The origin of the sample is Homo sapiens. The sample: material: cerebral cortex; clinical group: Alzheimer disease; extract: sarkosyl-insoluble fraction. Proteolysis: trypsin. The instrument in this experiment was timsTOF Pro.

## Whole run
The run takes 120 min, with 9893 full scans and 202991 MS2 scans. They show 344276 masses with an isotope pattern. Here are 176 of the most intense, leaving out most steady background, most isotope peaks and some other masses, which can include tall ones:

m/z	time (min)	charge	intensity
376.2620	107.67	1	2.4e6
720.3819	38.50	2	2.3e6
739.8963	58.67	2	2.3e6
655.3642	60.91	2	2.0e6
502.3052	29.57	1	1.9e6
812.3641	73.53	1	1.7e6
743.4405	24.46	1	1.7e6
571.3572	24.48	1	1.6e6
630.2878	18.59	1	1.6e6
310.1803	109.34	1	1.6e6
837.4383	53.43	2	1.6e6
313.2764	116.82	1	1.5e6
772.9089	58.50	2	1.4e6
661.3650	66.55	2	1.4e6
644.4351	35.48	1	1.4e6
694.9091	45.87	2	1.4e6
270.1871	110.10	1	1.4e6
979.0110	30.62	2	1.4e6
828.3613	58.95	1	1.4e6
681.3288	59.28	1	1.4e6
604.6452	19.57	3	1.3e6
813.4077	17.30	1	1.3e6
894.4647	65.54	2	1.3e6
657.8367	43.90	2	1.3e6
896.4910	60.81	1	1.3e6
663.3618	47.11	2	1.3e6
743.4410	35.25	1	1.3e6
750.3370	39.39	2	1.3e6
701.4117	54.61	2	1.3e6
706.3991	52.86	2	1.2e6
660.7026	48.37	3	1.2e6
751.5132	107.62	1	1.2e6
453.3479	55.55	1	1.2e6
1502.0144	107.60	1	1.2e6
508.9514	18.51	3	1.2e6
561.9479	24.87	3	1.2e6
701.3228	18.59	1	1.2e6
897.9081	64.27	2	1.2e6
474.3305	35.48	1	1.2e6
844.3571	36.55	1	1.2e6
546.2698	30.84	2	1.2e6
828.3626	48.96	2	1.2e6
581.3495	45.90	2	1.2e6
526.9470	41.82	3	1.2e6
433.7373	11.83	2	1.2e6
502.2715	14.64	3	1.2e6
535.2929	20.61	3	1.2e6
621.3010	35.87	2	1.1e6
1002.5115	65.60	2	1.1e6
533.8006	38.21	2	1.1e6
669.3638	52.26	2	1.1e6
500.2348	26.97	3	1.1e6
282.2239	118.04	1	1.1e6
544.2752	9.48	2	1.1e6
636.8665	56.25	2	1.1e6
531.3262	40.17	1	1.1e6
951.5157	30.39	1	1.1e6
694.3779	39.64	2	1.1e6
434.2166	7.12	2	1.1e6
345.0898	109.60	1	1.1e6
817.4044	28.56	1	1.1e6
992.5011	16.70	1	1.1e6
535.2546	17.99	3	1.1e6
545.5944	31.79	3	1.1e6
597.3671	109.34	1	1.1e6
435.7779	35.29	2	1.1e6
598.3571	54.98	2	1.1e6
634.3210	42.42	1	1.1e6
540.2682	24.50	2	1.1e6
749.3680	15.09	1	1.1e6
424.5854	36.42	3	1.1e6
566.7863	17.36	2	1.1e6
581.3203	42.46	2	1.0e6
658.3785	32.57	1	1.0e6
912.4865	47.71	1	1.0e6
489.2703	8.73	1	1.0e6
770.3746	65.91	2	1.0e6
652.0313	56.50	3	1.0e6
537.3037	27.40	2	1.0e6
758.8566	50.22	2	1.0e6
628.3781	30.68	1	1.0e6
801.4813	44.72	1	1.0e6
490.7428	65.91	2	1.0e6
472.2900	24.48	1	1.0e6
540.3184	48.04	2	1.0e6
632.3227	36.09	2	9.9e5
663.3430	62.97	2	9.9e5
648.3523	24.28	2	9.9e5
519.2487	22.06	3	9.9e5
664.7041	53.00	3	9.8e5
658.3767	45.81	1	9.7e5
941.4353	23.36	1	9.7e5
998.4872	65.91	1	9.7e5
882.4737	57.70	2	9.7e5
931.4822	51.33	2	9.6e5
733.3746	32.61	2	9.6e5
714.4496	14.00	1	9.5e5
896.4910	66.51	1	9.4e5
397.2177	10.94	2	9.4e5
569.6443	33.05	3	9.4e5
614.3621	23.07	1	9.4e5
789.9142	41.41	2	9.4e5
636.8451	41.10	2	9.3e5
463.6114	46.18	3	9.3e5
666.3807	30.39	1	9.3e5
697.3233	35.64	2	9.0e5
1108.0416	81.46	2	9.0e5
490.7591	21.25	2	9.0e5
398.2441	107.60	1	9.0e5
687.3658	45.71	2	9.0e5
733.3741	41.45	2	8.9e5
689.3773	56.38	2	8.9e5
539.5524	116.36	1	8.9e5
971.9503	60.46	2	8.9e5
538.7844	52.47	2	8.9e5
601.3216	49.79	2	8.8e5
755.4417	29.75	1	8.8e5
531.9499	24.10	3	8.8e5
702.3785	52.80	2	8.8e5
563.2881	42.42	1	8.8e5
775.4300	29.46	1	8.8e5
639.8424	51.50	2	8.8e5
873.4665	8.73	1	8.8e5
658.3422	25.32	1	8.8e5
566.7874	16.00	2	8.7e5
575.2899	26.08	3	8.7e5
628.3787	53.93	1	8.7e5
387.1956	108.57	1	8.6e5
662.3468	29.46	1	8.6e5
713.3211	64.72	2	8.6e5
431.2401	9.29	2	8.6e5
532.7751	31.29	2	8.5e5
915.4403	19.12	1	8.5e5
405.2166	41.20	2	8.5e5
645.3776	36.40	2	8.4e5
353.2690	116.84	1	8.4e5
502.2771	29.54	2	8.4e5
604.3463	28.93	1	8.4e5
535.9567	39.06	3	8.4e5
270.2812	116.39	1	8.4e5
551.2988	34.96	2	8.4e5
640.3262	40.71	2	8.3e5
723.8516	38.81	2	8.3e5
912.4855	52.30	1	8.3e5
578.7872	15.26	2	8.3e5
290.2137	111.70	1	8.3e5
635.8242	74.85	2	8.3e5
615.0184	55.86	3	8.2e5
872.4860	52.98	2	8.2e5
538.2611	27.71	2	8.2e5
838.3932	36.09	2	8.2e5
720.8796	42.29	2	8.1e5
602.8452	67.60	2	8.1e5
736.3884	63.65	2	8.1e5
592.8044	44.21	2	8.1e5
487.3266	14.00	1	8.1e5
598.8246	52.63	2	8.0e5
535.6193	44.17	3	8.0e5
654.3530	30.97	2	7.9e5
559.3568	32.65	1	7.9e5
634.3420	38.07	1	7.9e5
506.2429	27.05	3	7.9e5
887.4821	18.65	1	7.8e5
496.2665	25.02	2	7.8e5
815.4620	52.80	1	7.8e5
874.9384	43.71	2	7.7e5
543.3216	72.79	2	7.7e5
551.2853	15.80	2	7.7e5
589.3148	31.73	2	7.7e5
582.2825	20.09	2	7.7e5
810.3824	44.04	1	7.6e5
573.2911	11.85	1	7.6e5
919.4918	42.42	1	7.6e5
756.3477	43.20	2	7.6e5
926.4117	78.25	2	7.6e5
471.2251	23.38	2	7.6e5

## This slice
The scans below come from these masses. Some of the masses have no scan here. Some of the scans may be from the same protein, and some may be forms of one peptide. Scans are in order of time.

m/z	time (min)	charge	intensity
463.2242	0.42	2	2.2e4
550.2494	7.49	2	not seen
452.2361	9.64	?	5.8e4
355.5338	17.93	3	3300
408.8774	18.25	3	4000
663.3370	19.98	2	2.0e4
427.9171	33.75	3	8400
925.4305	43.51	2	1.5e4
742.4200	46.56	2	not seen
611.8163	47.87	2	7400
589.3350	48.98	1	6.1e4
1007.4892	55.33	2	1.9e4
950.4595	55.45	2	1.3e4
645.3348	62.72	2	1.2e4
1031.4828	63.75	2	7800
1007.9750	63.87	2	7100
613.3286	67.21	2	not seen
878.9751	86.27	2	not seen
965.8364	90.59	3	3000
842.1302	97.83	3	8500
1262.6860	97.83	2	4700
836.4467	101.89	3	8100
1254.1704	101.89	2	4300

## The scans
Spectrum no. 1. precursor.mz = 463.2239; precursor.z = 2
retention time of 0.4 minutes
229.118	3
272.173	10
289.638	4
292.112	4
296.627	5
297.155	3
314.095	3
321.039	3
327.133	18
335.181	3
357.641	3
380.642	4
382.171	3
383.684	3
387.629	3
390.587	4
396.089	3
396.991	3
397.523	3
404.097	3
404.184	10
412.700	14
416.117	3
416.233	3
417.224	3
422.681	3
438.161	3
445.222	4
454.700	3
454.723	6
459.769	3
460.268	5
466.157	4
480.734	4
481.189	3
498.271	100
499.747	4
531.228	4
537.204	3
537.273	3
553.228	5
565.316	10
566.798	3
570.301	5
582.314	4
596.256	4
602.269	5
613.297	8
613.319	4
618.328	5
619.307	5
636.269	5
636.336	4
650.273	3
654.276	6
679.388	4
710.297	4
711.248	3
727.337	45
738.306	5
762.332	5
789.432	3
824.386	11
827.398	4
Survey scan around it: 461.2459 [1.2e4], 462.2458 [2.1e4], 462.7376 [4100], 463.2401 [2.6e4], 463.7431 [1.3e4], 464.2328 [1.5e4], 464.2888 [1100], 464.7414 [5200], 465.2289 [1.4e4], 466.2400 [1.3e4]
Assigned peaks: 272.173 y2 +PR | 498.271 y4 +PE | 613.297 y5 +D | 727.337 y6 +N | 824.386 y7 +P | 412.700 y7^2 | 654.276 b6 | 404.184 y7-NH3^2 | 636.269 b6-H2O | 327.133 int. PND | 553.228 int. PNDPE
Possible peptides:
* TPNDPEPR | 98%

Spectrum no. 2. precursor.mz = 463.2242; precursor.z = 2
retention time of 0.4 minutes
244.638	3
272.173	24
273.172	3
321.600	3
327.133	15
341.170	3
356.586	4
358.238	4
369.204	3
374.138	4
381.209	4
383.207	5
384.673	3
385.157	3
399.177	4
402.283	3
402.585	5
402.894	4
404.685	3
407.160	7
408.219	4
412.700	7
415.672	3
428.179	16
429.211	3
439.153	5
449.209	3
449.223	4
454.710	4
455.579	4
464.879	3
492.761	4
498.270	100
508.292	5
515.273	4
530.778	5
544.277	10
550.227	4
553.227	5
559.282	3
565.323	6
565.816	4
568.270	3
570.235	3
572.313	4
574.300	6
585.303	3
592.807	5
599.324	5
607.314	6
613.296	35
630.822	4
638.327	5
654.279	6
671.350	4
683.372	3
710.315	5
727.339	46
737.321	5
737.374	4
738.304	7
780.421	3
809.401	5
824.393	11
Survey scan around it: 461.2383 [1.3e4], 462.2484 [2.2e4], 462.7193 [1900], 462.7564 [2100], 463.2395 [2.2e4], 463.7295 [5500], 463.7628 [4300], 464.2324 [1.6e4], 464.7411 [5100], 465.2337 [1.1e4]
The same precursor as scan 1 and at about the same time. The peaks in common include that scan's b6, y2, y4, y5, y6, y7 and y7^2.
Assigned peaks: 272.173 y2 +PR | 498.270 y4 +PE | 613.296 y5 +D | 727.339 y6 +N | 824.393 y7 +P | 412.700 y7^2 | 428.179 b4 | 654.279 b6 +PE | 383.207 y3-H2O | 710.315 y6-NH3 | 454.710 p-NH3^2 | 327.133 int. PND | 553.227 int. PNDPE
Possible peptides:
* TPNDPEPR | 99%

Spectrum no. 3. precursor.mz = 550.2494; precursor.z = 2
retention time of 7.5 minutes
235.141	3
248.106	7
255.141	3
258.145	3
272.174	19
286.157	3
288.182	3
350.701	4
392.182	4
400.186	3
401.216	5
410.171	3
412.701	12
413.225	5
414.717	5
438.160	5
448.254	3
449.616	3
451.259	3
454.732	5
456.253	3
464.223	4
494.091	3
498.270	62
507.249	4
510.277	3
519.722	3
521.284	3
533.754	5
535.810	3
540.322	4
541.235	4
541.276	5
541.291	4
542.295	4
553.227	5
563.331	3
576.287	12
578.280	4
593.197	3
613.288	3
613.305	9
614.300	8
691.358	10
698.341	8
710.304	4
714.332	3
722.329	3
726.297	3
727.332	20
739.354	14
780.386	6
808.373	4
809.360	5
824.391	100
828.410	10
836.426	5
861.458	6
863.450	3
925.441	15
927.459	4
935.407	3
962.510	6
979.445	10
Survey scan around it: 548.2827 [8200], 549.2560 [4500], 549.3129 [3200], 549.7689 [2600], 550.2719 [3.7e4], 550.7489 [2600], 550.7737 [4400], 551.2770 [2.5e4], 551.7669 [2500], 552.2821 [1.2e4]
Relative to scan 2, this peptide measures about 174.05 Da heavier. Shared peaks include scan 2's y2, y4, y5, y6, y7 and y7^2.
Assigned peaks: 272.174 y2 +PR | 401.216 y3 +E | 498.270 y4 +P | 613.288 y5 +D | 727.332 y6 +N | 824.391 y7 +P | 412.701 y7^2 | 925.441 y8 +T | 255.141 y2-NH3 | 710.304 y6-NH3 | 248.106 a2 | 541.235 p-H2O^2 | 553.227 int. PNDPE
Possible peptides:
* C(pam)TPNDPEPR | 99%

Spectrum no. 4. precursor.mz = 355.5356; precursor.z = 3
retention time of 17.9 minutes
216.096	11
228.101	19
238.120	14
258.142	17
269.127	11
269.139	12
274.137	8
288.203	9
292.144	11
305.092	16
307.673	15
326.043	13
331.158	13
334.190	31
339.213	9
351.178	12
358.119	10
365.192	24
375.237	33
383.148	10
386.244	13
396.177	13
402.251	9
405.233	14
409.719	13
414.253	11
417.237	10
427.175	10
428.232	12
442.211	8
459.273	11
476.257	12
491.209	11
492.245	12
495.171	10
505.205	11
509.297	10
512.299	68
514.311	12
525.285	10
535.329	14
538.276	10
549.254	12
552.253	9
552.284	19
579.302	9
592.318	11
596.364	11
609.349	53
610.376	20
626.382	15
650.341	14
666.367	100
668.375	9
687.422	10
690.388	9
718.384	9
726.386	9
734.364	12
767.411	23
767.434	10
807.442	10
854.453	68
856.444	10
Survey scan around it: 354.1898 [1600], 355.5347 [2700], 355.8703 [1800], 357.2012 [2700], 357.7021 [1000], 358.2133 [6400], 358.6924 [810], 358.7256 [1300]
Assigned peaks: 288.203 y2 +LR | 375.237 y3 +S | 512.299 y4 +H | 609.349 y5 +P | 666.367 y6 +G | 767.411 y7 +T | 854.453 y8 +S | 476.257 y9^2 +P | 592.318 y5-NH3 | 292.144 int. GPH
Possible peptides:
* LPSTGPHSLR | 99%

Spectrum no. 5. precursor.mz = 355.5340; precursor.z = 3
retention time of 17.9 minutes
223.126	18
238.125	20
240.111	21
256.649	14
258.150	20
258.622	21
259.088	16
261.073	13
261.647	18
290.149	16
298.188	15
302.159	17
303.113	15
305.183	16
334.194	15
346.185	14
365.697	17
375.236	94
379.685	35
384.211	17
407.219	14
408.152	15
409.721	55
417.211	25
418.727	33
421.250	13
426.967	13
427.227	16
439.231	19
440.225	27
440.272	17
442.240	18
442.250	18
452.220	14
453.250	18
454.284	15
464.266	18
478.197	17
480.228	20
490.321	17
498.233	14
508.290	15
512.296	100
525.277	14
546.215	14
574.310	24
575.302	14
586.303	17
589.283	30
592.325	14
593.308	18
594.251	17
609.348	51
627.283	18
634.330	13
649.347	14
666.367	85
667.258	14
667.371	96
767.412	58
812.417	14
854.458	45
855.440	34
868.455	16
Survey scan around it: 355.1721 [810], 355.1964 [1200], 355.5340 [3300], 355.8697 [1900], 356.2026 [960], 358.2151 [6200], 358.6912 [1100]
The same precursor as scan 4 and at about the same time. Shared peaks include scan 4's y3, y4, y5, y6, y7 and y8.
Assigned peaks: 375.236 y3 +SLR | 512.296 y4 +H | 256.649 y4^2 | 609.348 y5 +P | 305.183 y5^2 | 666.367 y6 +G | 767.412 y7 +T | 384.211 y7^2 | 854.458 y8 +S | 592.325 y5-NH3 | 649.347 y6-NH3 | 418.727 y8-H2O^2
Possible peptides:
* LPSTGPHSLR | 99%

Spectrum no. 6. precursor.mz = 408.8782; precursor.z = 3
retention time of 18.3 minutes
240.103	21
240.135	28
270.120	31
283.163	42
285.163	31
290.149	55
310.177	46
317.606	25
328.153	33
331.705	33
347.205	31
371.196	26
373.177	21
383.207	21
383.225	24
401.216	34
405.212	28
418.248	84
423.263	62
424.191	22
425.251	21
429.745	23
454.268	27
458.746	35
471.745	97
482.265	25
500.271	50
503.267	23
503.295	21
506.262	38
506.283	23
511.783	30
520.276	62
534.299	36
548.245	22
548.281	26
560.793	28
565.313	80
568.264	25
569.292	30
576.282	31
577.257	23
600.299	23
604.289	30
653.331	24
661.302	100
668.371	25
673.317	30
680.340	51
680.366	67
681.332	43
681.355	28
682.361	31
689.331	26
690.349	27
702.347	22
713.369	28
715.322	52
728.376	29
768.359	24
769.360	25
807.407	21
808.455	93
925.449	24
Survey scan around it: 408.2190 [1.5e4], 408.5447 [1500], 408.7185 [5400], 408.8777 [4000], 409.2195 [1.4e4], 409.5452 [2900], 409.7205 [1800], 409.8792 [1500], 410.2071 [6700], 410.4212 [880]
Assigned peaks: 310.177 y2 +YK | 423.263 y3 +I | 680.366 y5 +EQ | 808.455 y6 +K | 454.268 y7^2 +V | 511.783 y8^2 +D | 569.292 y9^2 +D | 534.299 y4-NH3 | 503.267 y8-NH3^2
Possible peptides:
* SDDVKEQIYK | 99%

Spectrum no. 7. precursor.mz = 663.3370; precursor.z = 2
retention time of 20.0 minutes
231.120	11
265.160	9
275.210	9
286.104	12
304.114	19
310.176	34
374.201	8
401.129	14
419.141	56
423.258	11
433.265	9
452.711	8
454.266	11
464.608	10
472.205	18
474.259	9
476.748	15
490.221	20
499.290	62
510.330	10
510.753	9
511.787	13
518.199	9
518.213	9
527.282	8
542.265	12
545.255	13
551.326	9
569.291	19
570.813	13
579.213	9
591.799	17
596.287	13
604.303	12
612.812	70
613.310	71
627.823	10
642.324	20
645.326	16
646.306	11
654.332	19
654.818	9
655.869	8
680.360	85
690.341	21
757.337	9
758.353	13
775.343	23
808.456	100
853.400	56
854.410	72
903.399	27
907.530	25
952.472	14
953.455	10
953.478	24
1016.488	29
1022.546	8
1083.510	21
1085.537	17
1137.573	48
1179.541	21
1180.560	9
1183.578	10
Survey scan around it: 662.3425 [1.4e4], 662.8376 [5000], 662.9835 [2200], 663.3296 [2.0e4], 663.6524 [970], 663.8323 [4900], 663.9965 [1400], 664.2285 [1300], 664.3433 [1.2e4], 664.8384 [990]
Relative to scan 6, the neutral mass is about 101.05 Da heavier. The peaks in common include scan 6's y2, y3, y5, y6, y7^2, y8^2 and y9^2.
Assigned peaks: 310.176 y2 +YK | 423.258 y3 +I | 551.326 y4 +Q | 680.360 y5 +E | 808.456 y6 +K | 907.530 y7 +V | 454.266 y7^2 | 1022.546 y8 +D | 511.787 y8^2 | 1137.573 y9 +D | 569.291 y9^2 | 612.812 y10^2 +S | 304.114 b3 +TSD | 419.141 b4 +D | 518.213 b5 +V | 646.306 b6 +K | 775.343 b7 +E | 903.399 b8 +Q | 1016.488 b9 +I | 1179.541 b10 +Y | 604.303 y10-NH3^2 | 286.104 b3-H2O | 401.129 b4-H2O | 757.337 b7-H2O | 654.332 p-H2O^2 | 654.818 p-NH3^2 | 499.290 int. KEQI | 613.310 y10^2+i
Possible peptides:
* TSDDVKEQIYK | 99%

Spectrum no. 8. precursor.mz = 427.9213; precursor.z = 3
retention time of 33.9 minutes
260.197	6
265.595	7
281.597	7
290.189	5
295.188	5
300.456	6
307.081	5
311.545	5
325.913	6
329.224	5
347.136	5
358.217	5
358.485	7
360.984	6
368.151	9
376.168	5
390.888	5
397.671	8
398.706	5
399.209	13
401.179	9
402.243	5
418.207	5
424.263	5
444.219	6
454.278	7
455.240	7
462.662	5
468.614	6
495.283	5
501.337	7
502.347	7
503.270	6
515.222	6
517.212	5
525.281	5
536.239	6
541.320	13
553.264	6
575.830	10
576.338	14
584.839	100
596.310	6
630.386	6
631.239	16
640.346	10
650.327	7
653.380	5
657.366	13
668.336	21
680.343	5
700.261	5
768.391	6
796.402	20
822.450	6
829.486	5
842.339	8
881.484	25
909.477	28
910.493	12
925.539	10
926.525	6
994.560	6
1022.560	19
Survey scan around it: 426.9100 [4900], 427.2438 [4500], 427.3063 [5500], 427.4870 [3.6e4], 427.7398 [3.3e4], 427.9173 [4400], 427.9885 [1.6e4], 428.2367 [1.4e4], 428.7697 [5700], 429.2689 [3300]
Assigned peaks: 260.197 y2 +LK | 501.337 y4 +QL | 630.386 y5 +E | 925.539 y8 +PPT | 541.320 y9^2 +R | 584.839 y10^2 +S | 454.278 b4 | 909.477 b8 | 455.240 b8^2 | 1022.560 b9 +L | 575.830 y10-H2O^2 | 503.270 b9-NH3^2 | 329.224 a3 | 881.484 a8 | 994.560 a9 | 553.264 int. PPTEQ
Possible peptides:
* LSRPPTEQLLK | 99%

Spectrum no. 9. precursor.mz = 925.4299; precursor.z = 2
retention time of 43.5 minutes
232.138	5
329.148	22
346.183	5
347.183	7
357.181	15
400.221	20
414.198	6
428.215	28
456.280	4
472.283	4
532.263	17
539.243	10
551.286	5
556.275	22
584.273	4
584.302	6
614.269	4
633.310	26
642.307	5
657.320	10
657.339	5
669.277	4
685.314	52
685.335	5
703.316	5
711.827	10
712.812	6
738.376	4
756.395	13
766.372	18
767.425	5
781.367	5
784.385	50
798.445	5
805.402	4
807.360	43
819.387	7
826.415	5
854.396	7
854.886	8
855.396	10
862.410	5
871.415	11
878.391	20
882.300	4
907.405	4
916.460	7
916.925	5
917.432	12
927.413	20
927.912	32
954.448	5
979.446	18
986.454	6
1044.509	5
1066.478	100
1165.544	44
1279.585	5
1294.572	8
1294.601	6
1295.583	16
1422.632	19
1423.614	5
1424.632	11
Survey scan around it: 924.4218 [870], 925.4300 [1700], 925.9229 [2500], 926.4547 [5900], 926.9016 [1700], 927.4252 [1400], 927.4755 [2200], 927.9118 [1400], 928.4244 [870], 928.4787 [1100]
Assigned peaks: 232.138 y2 +GR | 346.183 y3 +N | 532.263 y4 +W | 633.310 y5 +T | 807.360 y6 +C(pam) | 878.391 y7 +A | 979.446 y8 +T | 1066.478 y9 +S | 1165.544 y10 +V | 1294.572 y11 +E | 1422.632 y12 +Q | 711.827 y12^2 | 854.396 y15^2 +EGV | 329.148 b4 | 428.215 b5 +V | 556.275 b6 +Q | 685.314 b7 +E | 784.385 b8 +V | 871.415 b9 +S | 703.316 y12-NH3^2 | 781.367 y14-NH3^2 | 539.243 b6-NH3 | 766.372 b8-H2O | 954.448 b10-H2O | 400.221 a5 | 657.320 a7 | 756.395 a8 | 916.925 p-NH3^2 | 414.198 int. EGVQ
Possible peptides:
* AAEGVQEVSTAC(pam)TWNGR | 99%

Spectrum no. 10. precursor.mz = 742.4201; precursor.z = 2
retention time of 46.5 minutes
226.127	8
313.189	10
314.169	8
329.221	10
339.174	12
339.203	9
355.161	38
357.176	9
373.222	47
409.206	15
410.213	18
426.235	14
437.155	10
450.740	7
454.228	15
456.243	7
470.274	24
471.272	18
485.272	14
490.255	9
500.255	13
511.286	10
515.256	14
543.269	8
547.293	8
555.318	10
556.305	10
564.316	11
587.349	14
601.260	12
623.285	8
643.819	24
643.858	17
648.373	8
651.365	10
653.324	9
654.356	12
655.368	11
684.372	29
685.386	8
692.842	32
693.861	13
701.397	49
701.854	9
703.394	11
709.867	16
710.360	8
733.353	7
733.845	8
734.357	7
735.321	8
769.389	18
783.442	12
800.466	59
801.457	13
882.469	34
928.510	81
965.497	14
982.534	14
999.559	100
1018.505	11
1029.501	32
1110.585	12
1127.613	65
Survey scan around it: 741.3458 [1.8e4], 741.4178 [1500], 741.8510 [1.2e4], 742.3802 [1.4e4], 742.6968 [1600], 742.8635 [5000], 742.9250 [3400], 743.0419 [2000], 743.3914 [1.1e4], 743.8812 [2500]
Assigned peaks: 373.222 y3 +TPR | 587.349 y5 +TL | 701.397 y6 +N | 800.466 y7 +V | 928.510 y8 +Q | 999.559 y9 +A | 1127.613 y10 +Q | 564.316 y10^2 | 485.272 b5 | 556.305 b6 +A | 684.372 b7 +Q | 783.442 b8 +V | 456.243 y8-NH3^2 | 982.534 y9-NH3 | 1110.585 y10-NH3 | 555.318 y10-H2O^2 | 339.203 b4-H2O | 313.189 int. AIQ
Possible peptides:
* ATAIQAQVNTLTPR | 99%

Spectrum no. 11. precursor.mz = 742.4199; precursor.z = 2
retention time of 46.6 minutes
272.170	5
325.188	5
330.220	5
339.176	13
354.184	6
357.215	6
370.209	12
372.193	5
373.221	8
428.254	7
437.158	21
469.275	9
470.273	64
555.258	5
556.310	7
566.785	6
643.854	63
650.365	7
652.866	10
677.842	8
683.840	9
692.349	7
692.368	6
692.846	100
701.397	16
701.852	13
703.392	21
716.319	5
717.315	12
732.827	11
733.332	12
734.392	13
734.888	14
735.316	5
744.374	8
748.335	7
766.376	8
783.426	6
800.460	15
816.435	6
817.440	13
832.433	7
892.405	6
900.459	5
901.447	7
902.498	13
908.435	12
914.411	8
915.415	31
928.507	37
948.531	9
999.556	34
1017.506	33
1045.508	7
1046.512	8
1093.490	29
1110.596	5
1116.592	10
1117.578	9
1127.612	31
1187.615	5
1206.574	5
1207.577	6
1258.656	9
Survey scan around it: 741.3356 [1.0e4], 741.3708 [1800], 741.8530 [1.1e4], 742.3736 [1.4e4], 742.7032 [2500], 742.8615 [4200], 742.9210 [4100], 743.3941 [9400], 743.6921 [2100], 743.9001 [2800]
Same precursor as scan 10 and at about the same time. Shared peaks include scan 10's b6, b8, y3, y6, y7, y8, y9 and y10.
Assigned peaks: 272.170 y2 +PR | 373.221 y3 +T | 701.397 y6 +NTL | 800.460 y7 +V | 928.507 y8 +Q | 999.556 y9 +A | 1127.612 y10 +Q | 357.215 b4 | 556.310 b6 +QA | 783.426 b8 +QV | 469.275 y4-NH3 | 1110.596 y10-NH3
Possible peptides:
* ATAIQAQVNTLTPR | 99%

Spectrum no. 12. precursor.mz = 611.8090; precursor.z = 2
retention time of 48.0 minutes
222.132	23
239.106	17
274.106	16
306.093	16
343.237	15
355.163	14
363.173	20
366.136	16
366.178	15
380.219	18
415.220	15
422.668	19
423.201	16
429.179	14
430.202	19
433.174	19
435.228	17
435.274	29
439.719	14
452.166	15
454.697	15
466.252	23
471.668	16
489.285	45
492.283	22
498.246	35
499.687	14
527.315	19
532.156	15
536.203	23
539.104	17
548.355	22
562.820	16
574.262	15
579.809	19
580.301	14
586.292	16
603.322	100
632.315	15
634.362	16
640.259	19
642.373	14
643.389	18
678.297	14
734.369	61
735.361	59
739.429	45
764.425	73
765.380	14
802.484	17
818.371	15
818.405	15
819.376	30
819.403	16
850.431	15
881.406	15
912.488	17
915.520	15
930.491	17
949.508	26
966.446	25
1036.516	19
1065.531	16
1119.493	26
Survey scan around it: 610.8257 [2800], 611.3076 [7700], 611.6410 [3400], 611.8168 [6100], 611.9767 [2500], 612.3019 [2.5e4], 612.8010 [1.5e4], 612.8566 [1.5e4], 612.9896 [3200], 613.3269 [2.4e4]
Assigned peaks: 435.274 y3 +FLR | 548.355 y4 +L | 764.425 y6 +DT | 949.508 y8 +GQ | 274.106 b3 +SAD | 466.252 y8-H2O^2
Possible peptides:
* SADGQDTLFLR | 55%

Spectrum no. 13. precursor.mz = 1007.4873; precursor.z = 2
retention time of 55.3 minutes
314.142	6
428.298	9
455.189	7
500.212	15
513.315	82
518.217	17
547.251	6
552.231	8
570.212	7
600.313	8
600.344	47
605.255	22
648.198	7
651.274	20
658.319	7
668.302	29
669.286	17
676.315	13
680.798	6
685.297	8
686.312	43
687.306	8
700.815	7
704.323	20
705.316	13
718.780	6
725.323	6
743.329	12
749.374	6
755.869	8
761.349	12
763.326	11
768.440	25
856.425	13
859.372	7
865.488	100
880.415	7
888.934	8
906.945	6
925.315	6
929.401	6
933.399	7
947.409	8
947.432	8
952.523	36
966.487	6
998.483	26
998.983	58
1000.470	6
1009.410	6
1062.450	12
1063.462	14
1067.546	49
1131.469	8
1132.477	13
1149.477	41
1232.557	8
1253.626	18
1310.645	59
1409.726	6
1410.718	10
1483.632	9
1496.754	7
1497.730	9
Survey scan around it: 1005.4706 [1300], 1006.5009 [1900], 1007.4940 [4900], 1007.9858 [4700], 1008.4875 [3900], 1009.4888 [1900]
Assigned peaks: 513.315 y4 | 600.344 y5 +S | 768.440 y7 +PA | 865.488 y8 +P | 952.523 y9 +S | 1067.546 y10 +D | 1253.626 y11 +W | 1310.645 y12 +G | 1409.726 y13 +V | 1496.754 y14 +S | 856.425 y17^2 +GGT | 906.945 y18^2 +T | 518.217 b6 | 605.255 b7 +S | 704.323 b8 +V | 761.349 b9 +G | 947.432 b10 +W | 1062.450 b11 +D | 1149.477 b12 +S | 500.212 b6-H2O | 686.312 b8-H2O | 687.306 b8-NH3 | 743.329 b9-H2O | 929.401 b10-H2O | 1131.469 b12-H2O | 1483.632 b16-H2O | 998.483 p-H2O^2 | 998.983 p-NH3^2 | 1063.462 b11+i
Possible peptides:
* NSTGGTSVGWDSPPASPLQR | 98%

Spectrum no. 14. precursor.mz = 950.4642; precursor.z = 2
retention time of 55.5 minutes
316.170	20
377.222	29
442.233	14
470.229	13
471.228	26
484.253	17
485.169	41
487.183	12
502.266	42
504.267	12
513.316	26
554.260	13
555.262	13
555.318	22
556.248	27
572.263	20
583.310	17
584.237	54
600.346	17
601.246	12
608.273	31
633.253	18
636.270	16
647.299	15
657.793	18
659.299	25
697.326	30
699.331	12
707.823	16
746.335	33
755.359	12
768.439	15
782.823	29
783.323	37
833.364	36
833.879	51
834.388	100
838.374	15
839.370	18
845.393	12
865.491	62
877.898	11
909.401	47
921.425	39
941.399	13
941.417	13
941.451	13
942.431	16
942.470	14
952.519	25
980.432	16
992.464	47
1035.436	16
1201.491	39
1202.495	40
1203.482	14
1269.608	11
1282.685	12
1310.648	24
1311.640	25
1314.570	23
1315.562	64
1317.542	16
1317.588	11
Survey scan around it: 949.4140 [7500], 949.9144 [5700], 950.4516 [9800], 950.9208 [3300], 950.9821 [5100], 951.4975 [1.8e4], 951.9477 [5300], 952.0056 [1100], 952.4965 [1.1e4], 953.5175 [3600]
Against scan 13, this peptide measures about 114.05 Da lighter. Shared peaks include scan 13's y4, y5, y7, y8, y9 and y12. Shifted by that mass: that scan's b9 to 647.299 (b8 here), b12 to 1035.436 (b11 here).
Assigned peaks: 513.316 y4 | 600.346 y5 +S | 768.439 y7 +PA | 865.491 y8 +P | 952.519 y9 +S | 1310.648 y12 +GWD | 647.299 b8 | 1035.436 b11 +WDS | 572.263 b7-H2O | 941.451 p-H2O^2
Possible peptides:
* STGGTSVGWDSPPASPLQR | 90%

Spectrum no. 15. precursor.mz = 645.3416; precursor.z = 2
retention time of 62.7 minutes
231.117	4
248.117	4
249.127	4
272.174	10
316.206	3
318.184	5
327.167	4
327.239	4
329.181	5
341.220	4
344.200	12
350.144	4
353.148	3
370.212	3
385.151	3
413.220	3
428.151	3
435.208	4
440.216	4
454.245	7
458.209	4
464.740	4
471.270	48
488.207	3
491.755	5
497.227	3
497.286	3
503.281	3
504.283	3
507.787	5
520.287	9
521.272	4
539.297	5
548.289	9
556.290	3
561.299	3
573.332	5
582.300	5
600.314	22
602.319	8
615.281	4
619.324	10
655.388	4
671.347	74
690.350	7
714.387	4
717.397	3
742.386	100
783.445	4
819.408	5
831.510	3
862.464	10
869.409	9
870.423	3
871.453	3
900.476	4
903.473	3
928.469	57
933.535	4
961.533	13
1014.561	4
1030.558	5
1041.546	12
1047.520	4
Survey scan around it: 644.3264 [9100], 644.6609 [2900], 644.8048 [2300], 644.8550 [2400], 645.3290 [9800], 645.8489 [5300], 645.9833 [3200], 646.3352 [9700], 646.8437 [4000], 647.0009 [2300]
Assigned peaks: 471.270 y5 | 600.314 y6 +E | 671.347 y7 +A | 742.386 y8 +A | 928.469 y9 +W | 464.740 y9^2 | 1041.546 y10 +L | 521.272 y10^2 | 249.127 b2 +FT | 548.289 b4 +LW | 619.324 b5 +A | 690.350 b6 +A | 819.408 b7 +E | 454.245 y5-NH3 | 582.300 y6-H2O | 327.167 y7-H2O^2 | 231.117 b2-H2O | 344.200 b3-H2O | 458.209 int. WAAE
Possible peptides:
* FTLWAAEPGAAR | 99%

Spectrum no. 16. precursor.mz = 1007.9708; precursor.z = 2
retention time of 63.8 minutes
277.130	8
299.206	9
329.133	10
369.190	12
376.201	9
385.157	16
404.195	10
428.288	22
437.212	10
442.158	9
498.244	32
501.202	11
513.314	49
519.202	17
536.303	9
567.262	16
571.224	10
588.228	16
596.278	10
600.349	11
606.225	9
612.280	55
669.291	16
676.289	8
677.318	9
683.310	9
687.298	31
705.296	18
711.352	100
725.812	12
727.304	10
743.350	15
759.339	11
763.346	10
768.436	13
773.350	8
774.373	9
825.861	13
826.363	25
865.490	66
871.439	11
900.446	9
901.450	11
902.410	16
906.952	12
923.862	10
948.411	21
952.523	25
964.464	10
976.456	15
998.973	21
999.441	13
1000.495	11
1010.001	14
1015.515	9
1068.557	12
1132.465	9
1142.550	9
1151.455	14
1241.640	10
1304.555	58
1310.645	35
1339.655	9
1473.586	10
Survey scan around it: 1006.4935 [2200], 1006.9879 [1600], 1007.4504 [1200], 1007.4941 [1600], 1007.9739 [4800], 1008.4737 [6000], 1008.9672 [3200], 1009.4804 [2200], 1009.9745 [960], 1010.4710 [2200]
Against scan 13, the neutral mass is about 0.97 Da heavier. Shared peaks include scan 13's y4, y5, y7, y8, y9, y12 and y18^2. Shifted by that mass: scan 13's b7 to 606.225, b8 to 705.296, b10 to 948.411.
Assigned peaks: 513.314 y4 | 600.349 y5 +S | 768.436 y7 +PA | 865.490 y8 +P | 952.523 y9 +S | 1310.645 y12 +GWD | 906.952 y18^2 | 519.202 b6 | 606.225 b7 +S | 705.296 b8 +V | 948.411 b10 +GW | 501.202 b6-H2O | 588.228 b7-H2O | 687.298 b8-H2O | 1132.465 b12-H2O | 998.973 p-H2O^2
Possible peptides:
* N(deam)STGGTSVGWDSPPASPLQR | 90%

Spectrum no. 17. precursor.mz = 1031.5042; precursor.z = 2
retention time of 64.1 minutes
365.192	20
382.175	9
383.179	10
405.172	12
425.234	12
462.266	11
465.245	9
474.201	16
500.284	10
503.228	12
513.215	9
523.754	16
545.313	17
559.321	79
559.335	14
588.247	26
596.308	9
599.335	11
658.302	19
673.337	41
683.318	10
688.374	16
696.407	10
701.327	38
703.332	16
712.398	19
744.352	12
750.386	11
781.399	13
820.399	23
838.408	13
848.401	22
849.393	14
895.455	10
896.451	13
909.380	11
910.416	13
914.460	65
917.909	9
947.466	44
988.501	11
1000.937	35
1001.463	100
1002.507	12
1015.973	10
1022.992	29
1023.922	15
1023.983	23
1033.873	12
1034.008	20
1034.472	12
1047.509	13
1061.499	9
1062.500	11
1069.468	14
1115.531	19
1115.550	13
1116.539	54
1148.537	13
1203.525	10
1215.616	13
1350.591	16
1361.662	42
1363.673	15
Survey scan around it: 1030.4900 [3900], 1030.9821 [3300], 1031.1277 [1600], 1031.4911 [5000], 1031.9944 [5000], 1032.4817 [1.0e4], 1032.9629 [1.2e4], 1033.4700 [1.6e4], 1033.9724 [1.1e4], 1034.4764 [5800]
Assigned peaks: 462.266 y4 | 559.321 y5 +P | 914.460 y8 +PEE | 1115.531 y10 +NS | 1361.662 y12 +FV | 474.201 b4 | 588.247 b6 +GG | 701.327 b7 +L | 848.401 b8 +F | 947.466 b9 +V | 1061.499 b10 +N | 1148.537 b11 +S | 896.451 y8-H2O | 513.215 b5-H2O | 683.318 b7-H2O | 673.337 a7 | 820.399 a8 | 1022.992 p-NH3^2 | 1062.500 b10+i
Possible peptides:
* VC(pam)EAGGLFVNSPEEPSLSR | 99%

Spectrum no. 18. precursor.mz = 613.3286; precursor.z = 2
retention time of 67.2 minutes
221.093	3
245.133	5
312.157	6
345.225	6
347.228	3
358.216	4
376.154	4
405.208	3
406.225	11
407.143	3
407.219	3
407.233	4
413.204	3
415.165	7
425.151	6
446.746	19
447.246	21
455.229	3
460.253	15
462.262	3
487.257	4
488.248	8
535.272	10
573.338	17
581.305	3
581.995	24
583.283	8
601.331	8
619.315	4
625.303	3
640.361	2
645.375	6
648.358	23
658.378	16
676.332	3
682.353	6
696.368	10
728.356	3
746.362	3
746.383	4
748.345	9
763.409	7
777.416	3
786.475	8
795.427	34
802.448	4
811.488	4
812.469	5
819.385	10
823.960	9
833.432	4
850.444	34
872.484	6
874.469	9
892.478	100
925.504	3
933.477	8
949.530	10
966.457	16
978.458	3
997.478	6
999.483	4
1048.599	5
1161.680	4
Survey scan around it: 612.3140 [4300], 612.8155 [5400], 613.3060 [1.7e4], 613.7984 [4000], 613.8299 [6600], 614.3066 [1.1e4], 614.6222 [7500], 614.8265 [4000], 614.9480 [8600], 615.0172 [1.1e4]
Assigned peaks: 406.225 y4 | 535.272 y5 +E | 648.358 y6 +I | 795.427 y7 +F | 892.478 y8 +P | 446.746 y8^2 | 221.093 b2 +YG | 777.416 y7-H2O | 874.469 y8-H2O | 358.216 int. IPF | 487.257 int. PFIE | 447.246 y8^2+i
Possible peptides:
* YGIPFIETSAK | 99%

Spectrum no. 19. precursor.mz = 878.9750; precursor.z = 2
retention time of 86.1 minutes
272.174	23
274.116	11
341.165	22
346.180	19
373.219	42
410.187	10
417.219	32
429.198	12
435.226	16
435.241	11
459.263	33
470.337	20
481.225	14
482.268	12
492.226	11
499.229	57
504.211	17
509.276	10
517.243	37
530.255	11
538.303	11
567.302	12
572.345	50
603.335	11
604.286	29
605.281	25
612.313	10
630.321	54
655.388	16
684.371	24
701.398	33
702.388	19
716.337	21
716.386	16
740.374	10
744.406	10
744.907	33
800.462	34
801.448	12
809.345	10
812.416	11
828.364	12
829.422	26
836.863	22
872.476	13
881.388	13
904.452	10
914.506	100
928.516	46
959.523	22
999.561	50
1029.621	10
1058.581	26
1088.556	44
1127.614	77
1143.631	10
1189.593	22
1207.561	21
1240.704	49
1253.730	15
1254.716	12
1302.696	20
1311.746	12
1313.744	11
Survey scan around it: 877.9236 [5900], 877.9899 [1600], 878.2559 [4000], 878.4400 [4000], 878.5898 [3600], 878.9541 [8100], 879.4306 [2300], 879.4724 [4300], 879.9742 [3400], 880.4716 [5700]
Relative to scan 10, the neutral mass is about 273.11 Da heavier. The peaks in common include that scan's y3, y6, y7, y8, y9 and y10. Shifted by that mass: scan 10's b6 to 829.422 (b8 here).
Assigned peaks: 272.174 y2 +PR | 373.219 y3 +T | 701.398 y6 +NTL | 800.462 y7 +V | 928.516 y8 +Q | 999.561 y9 +A | 1127.614 y10 +Q | 1240.704 y11 +I | 1311.746 y12 +A | 274.116 b2 +SW | 517.243 b5 +ATA | 630.321 b6 +I | 829.422 b8 +QA | 684.371 y6-NH3 | 499.229 b5-H2O | 612.313 b6-H2O | 740.374 b7-H2O
Possible peptides:
* SWATAIQAQVNTLTPR | 99%

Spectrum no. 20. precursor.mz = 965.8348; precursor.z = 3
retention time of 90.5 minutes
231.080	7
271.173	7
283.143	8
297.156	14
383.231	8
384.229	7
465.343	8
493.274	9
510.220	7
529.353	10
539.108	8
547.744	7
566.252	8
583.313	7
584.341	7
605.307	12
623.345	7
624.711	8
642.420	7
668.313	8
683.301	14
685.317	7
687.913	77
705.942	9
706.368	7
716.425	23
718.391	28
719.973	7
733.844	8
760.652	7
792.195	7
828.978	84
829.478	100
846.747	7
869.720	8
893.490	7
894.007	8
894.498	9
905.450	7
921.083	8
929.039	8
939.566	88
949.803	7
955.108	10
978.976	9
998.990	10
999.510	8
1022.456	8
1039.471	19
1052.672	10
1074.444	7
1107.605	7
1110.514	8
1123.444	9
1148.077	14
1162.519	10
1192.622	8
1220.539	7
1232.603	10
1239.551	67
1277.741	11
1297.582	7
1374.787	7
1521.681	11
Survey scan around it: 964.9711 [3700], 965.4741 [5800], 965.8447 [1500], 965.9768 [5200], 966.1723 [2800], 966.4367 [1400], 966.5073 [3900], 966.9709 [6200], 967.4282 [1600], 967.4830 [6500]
Assigned peaks: 529.353 y4 | 642.420 y5 +L | 939.566 y8 +PEA | 1277.741 y11 +PQL | 1374.787 y12 +P | 687.913 y12^2 | 716.425 y13^2 +G | 828.978 y16^2 +PGA | 893.490 y17^2 +E | 683.301 b6 | 1039.471 b10 | 1110.514 b11 +A | 1239.551 b12 +E | 1521.681 b16 | 1022.456 b10-NH3 | 283.143 int. PGAG | 297.156 int. PAQ | 829.478 y16^2+i
Possible peptides:
* EQEPAQLN(deam)GAAEPGAGPPQLPEALLLQR | 85%

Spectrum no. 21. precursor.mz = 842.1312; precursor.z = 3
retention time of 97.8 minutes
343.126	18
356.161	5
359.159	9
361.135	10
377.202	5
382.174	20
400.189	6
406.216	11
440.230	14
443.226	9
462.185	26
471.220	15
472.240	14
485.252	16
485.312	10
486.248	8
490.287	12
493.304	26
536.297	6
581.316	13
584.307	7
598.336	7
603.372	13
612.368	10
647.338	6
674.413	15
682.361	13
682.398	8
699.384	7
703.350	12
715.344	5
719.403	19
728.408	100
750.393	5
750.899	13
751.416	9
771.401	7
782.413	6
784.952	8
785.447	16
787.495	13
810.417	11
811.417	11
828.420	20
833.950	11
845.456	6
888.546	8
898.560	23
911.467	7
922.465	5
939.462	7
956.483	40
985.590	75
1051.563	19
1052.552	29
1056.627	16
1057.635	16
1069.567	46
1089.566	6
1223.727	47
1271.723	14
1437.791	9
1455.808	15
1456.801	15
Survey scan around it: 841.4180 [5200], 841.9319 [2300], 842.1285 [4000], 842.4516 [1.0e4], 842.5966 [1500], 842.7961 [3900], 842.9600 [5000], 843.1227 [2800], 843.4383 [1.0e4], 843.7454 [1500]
Assigned peaks: 377.202 y3 +TEK | 490.287 y4 +L | 603.372 y5 +L | 674.413 y6 +A | 787.495 y7 +L | 888.546 y8 +T | 985.590 y9 +P | 493.304 y9^2 | 1056.627 y10 +A | 1271.723 y13 +GGT | 1455.808 y15 +PS | 728.408 y15^2 | 784.952 y16^2 +L | 485.252 b4 | 598.336 b5 +L | 699.384 b6 +T | 828.420 b7 +E | 956.483 b8 +Q | 1069.567 b9 +L | 1437.791 y15-H2O | 719.403 y15-H2O^2 | 581.316 b5-NH3 | 682.361 b6-NH3 | 810.417 b7-H2O | 939.462 b8-NH3 | 1051.563 b9-H2O | 1052.552 b9-NH3 | 359.159 int. TEQ | 471.220 int. PSGGTA | 472.240 int. LTEQ | 811.417 b7-H2O+i | 1057.635 y10+i | 1456.801 y15+i
Possible peptides:
* QIGWLTEQLPSGGTAPTLALLTEK | 99%

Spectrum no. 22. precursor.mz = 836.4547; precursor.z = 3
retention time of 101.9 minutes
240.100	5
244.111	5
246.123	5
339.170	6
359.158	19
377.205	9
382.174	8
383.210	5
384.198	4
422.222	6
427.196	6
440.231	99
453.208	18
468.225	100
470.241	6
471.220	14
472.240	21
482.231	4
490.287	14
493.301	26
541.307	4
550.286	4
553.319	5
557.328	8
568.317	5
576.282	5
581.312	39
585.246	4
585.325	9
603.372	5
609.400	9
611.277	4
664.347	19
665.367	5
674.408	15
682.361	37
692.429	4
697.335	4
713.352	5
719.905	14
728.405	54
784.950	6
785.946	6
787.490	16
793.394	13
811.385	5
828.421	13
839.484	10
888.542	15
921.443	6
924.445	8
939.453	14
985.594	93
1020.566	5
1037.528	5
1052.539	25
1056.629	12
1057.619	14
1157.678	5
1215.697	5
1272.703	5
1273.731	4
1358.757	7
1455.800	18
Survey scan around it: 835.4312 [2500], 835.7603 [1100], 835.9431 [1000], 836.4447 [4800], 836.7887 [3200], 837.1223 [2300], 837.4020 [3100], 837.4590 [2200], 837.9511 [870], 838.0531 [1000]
Against scan 21, the neutral mass is about 17.03 Da lighter. Recurring here: that scan's y7, y8, y9, y9^2, y10, y15, y15^2 and y16^2. Shifted by that mass: that scan's b4 to 468.225, b5 to 581.312, b6 to 682.361, b8 to 939.453, b9 to 1052.539.
Assigned peaks: 377.205 y3 +TEK | 490.287 y4 +L | 603.372 y5 +L | 674.408 y6 +A | 787.490 y7 +L | 888.542 y8 +T | 985.594 y9 +P | 493.301 y9^2 | 1056.629 y10 +A | 1157.678 y11 +T | 1358.757 y14 +SGG | 1455.800 y15 +P | 728.405 y15^2 | 784.950 y16^2 +L | 1020.566 y20^2 | 468.225 b4 | 581.312 b5 +L | 682.361 b6 +T | 939.453 b8 +EQ | 1052.539 b9 +L | 664.347 b6-H2O | 793.394 b7-H2O | 921.443 b8-H2O | 440.231 a4 | 359.158 int. TEQ | 471.220 int. PSGGTA | 472.240 int. LTEQ | 609.400 int. PTLALL
Possible peptides:
* (pyro)-QIGWLTEQLPSGGTAPTLALLTEK | 99%

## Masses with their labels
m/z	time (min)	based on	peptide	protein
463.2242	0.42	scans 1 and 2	TPNDPEPR	SNTA1
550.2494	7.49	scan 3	C(pam)TPNDPEPR	SNTA1
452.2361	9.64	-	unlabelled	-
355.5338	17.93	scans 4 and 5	LPSTGPHSLR	SNX30
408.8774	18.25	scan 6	SDDVKEQIYK	RPS13
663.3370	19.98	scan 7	TSDDVKEQIYK	RPS13
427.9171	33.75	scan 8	LSRPPTEQLLK	MINK1
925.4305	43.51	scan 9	AAEGVQEVSTAC(pam)TWNGR	SNTA1
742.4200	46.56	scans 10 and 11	ATAIQAQVNTLTPR	SNTA1
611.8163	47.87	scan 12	SADGQDTLFLR (uncertain)	SNTA1, if the peptide is right
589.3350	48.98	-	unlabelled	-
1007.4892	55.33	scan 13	NSTGGTSVGWDSPPASPLQR	SNTA1
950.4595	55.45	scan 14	STGGTSVGWDSPPASPLQR	SNTA1
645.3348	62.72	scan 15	FTLWAAEPGAAR	SNTA1
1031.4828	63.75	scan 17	VC(pam)EAGGLFVNSPEEPSLSR	EPHX2
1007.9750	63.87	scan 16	N(deam)STGGTSVGWDSPPASPLQR	SNTA1
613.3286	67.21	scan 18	YGIPFIETSAK	KRAS (or a close relative)
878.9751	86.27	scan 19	SWATAIQAQVNTLTPR	SNTA1
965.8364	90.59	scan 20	EQEPAQLN(deam)GAAEPGAGPPQLPEALLLQR	SNTA1
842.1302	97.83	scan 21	QIGWLTEQLPSGGTAPTLALLTEK	SNTA1
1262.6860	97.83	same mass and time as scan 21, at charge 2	QIGWLTEQLPSGGTAPTLALLTEK	SNTA1
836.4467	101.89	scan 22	(pyro)-QIGWLTEQLPSGGTAPTLALLTEK	SNTA1
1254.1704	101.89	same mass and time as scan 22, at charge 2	(pyro)-QIGWLTEQLPSGGTAPTLALLTEK	SNTA1

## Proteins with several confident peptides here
- Scans 1, 2, 3, 9, 10, 11, 13, 14, 15, 16, 19, 20, 21 and 22: 10 peptides of Alpha-1-syntrophin (SNTA1, Q13424). These scans cover residues 58-85, 178-197, 226-234, 259-274, 296-319, 403-419 and 431-442 of its 505 residues. Scan 12 may belong here too.
- Scans 6 and 7: 2 peptides of Small ribosomal subunit protein uS15 (RPS13, P62277). These scans cover residues 29-39 of its 151 residues.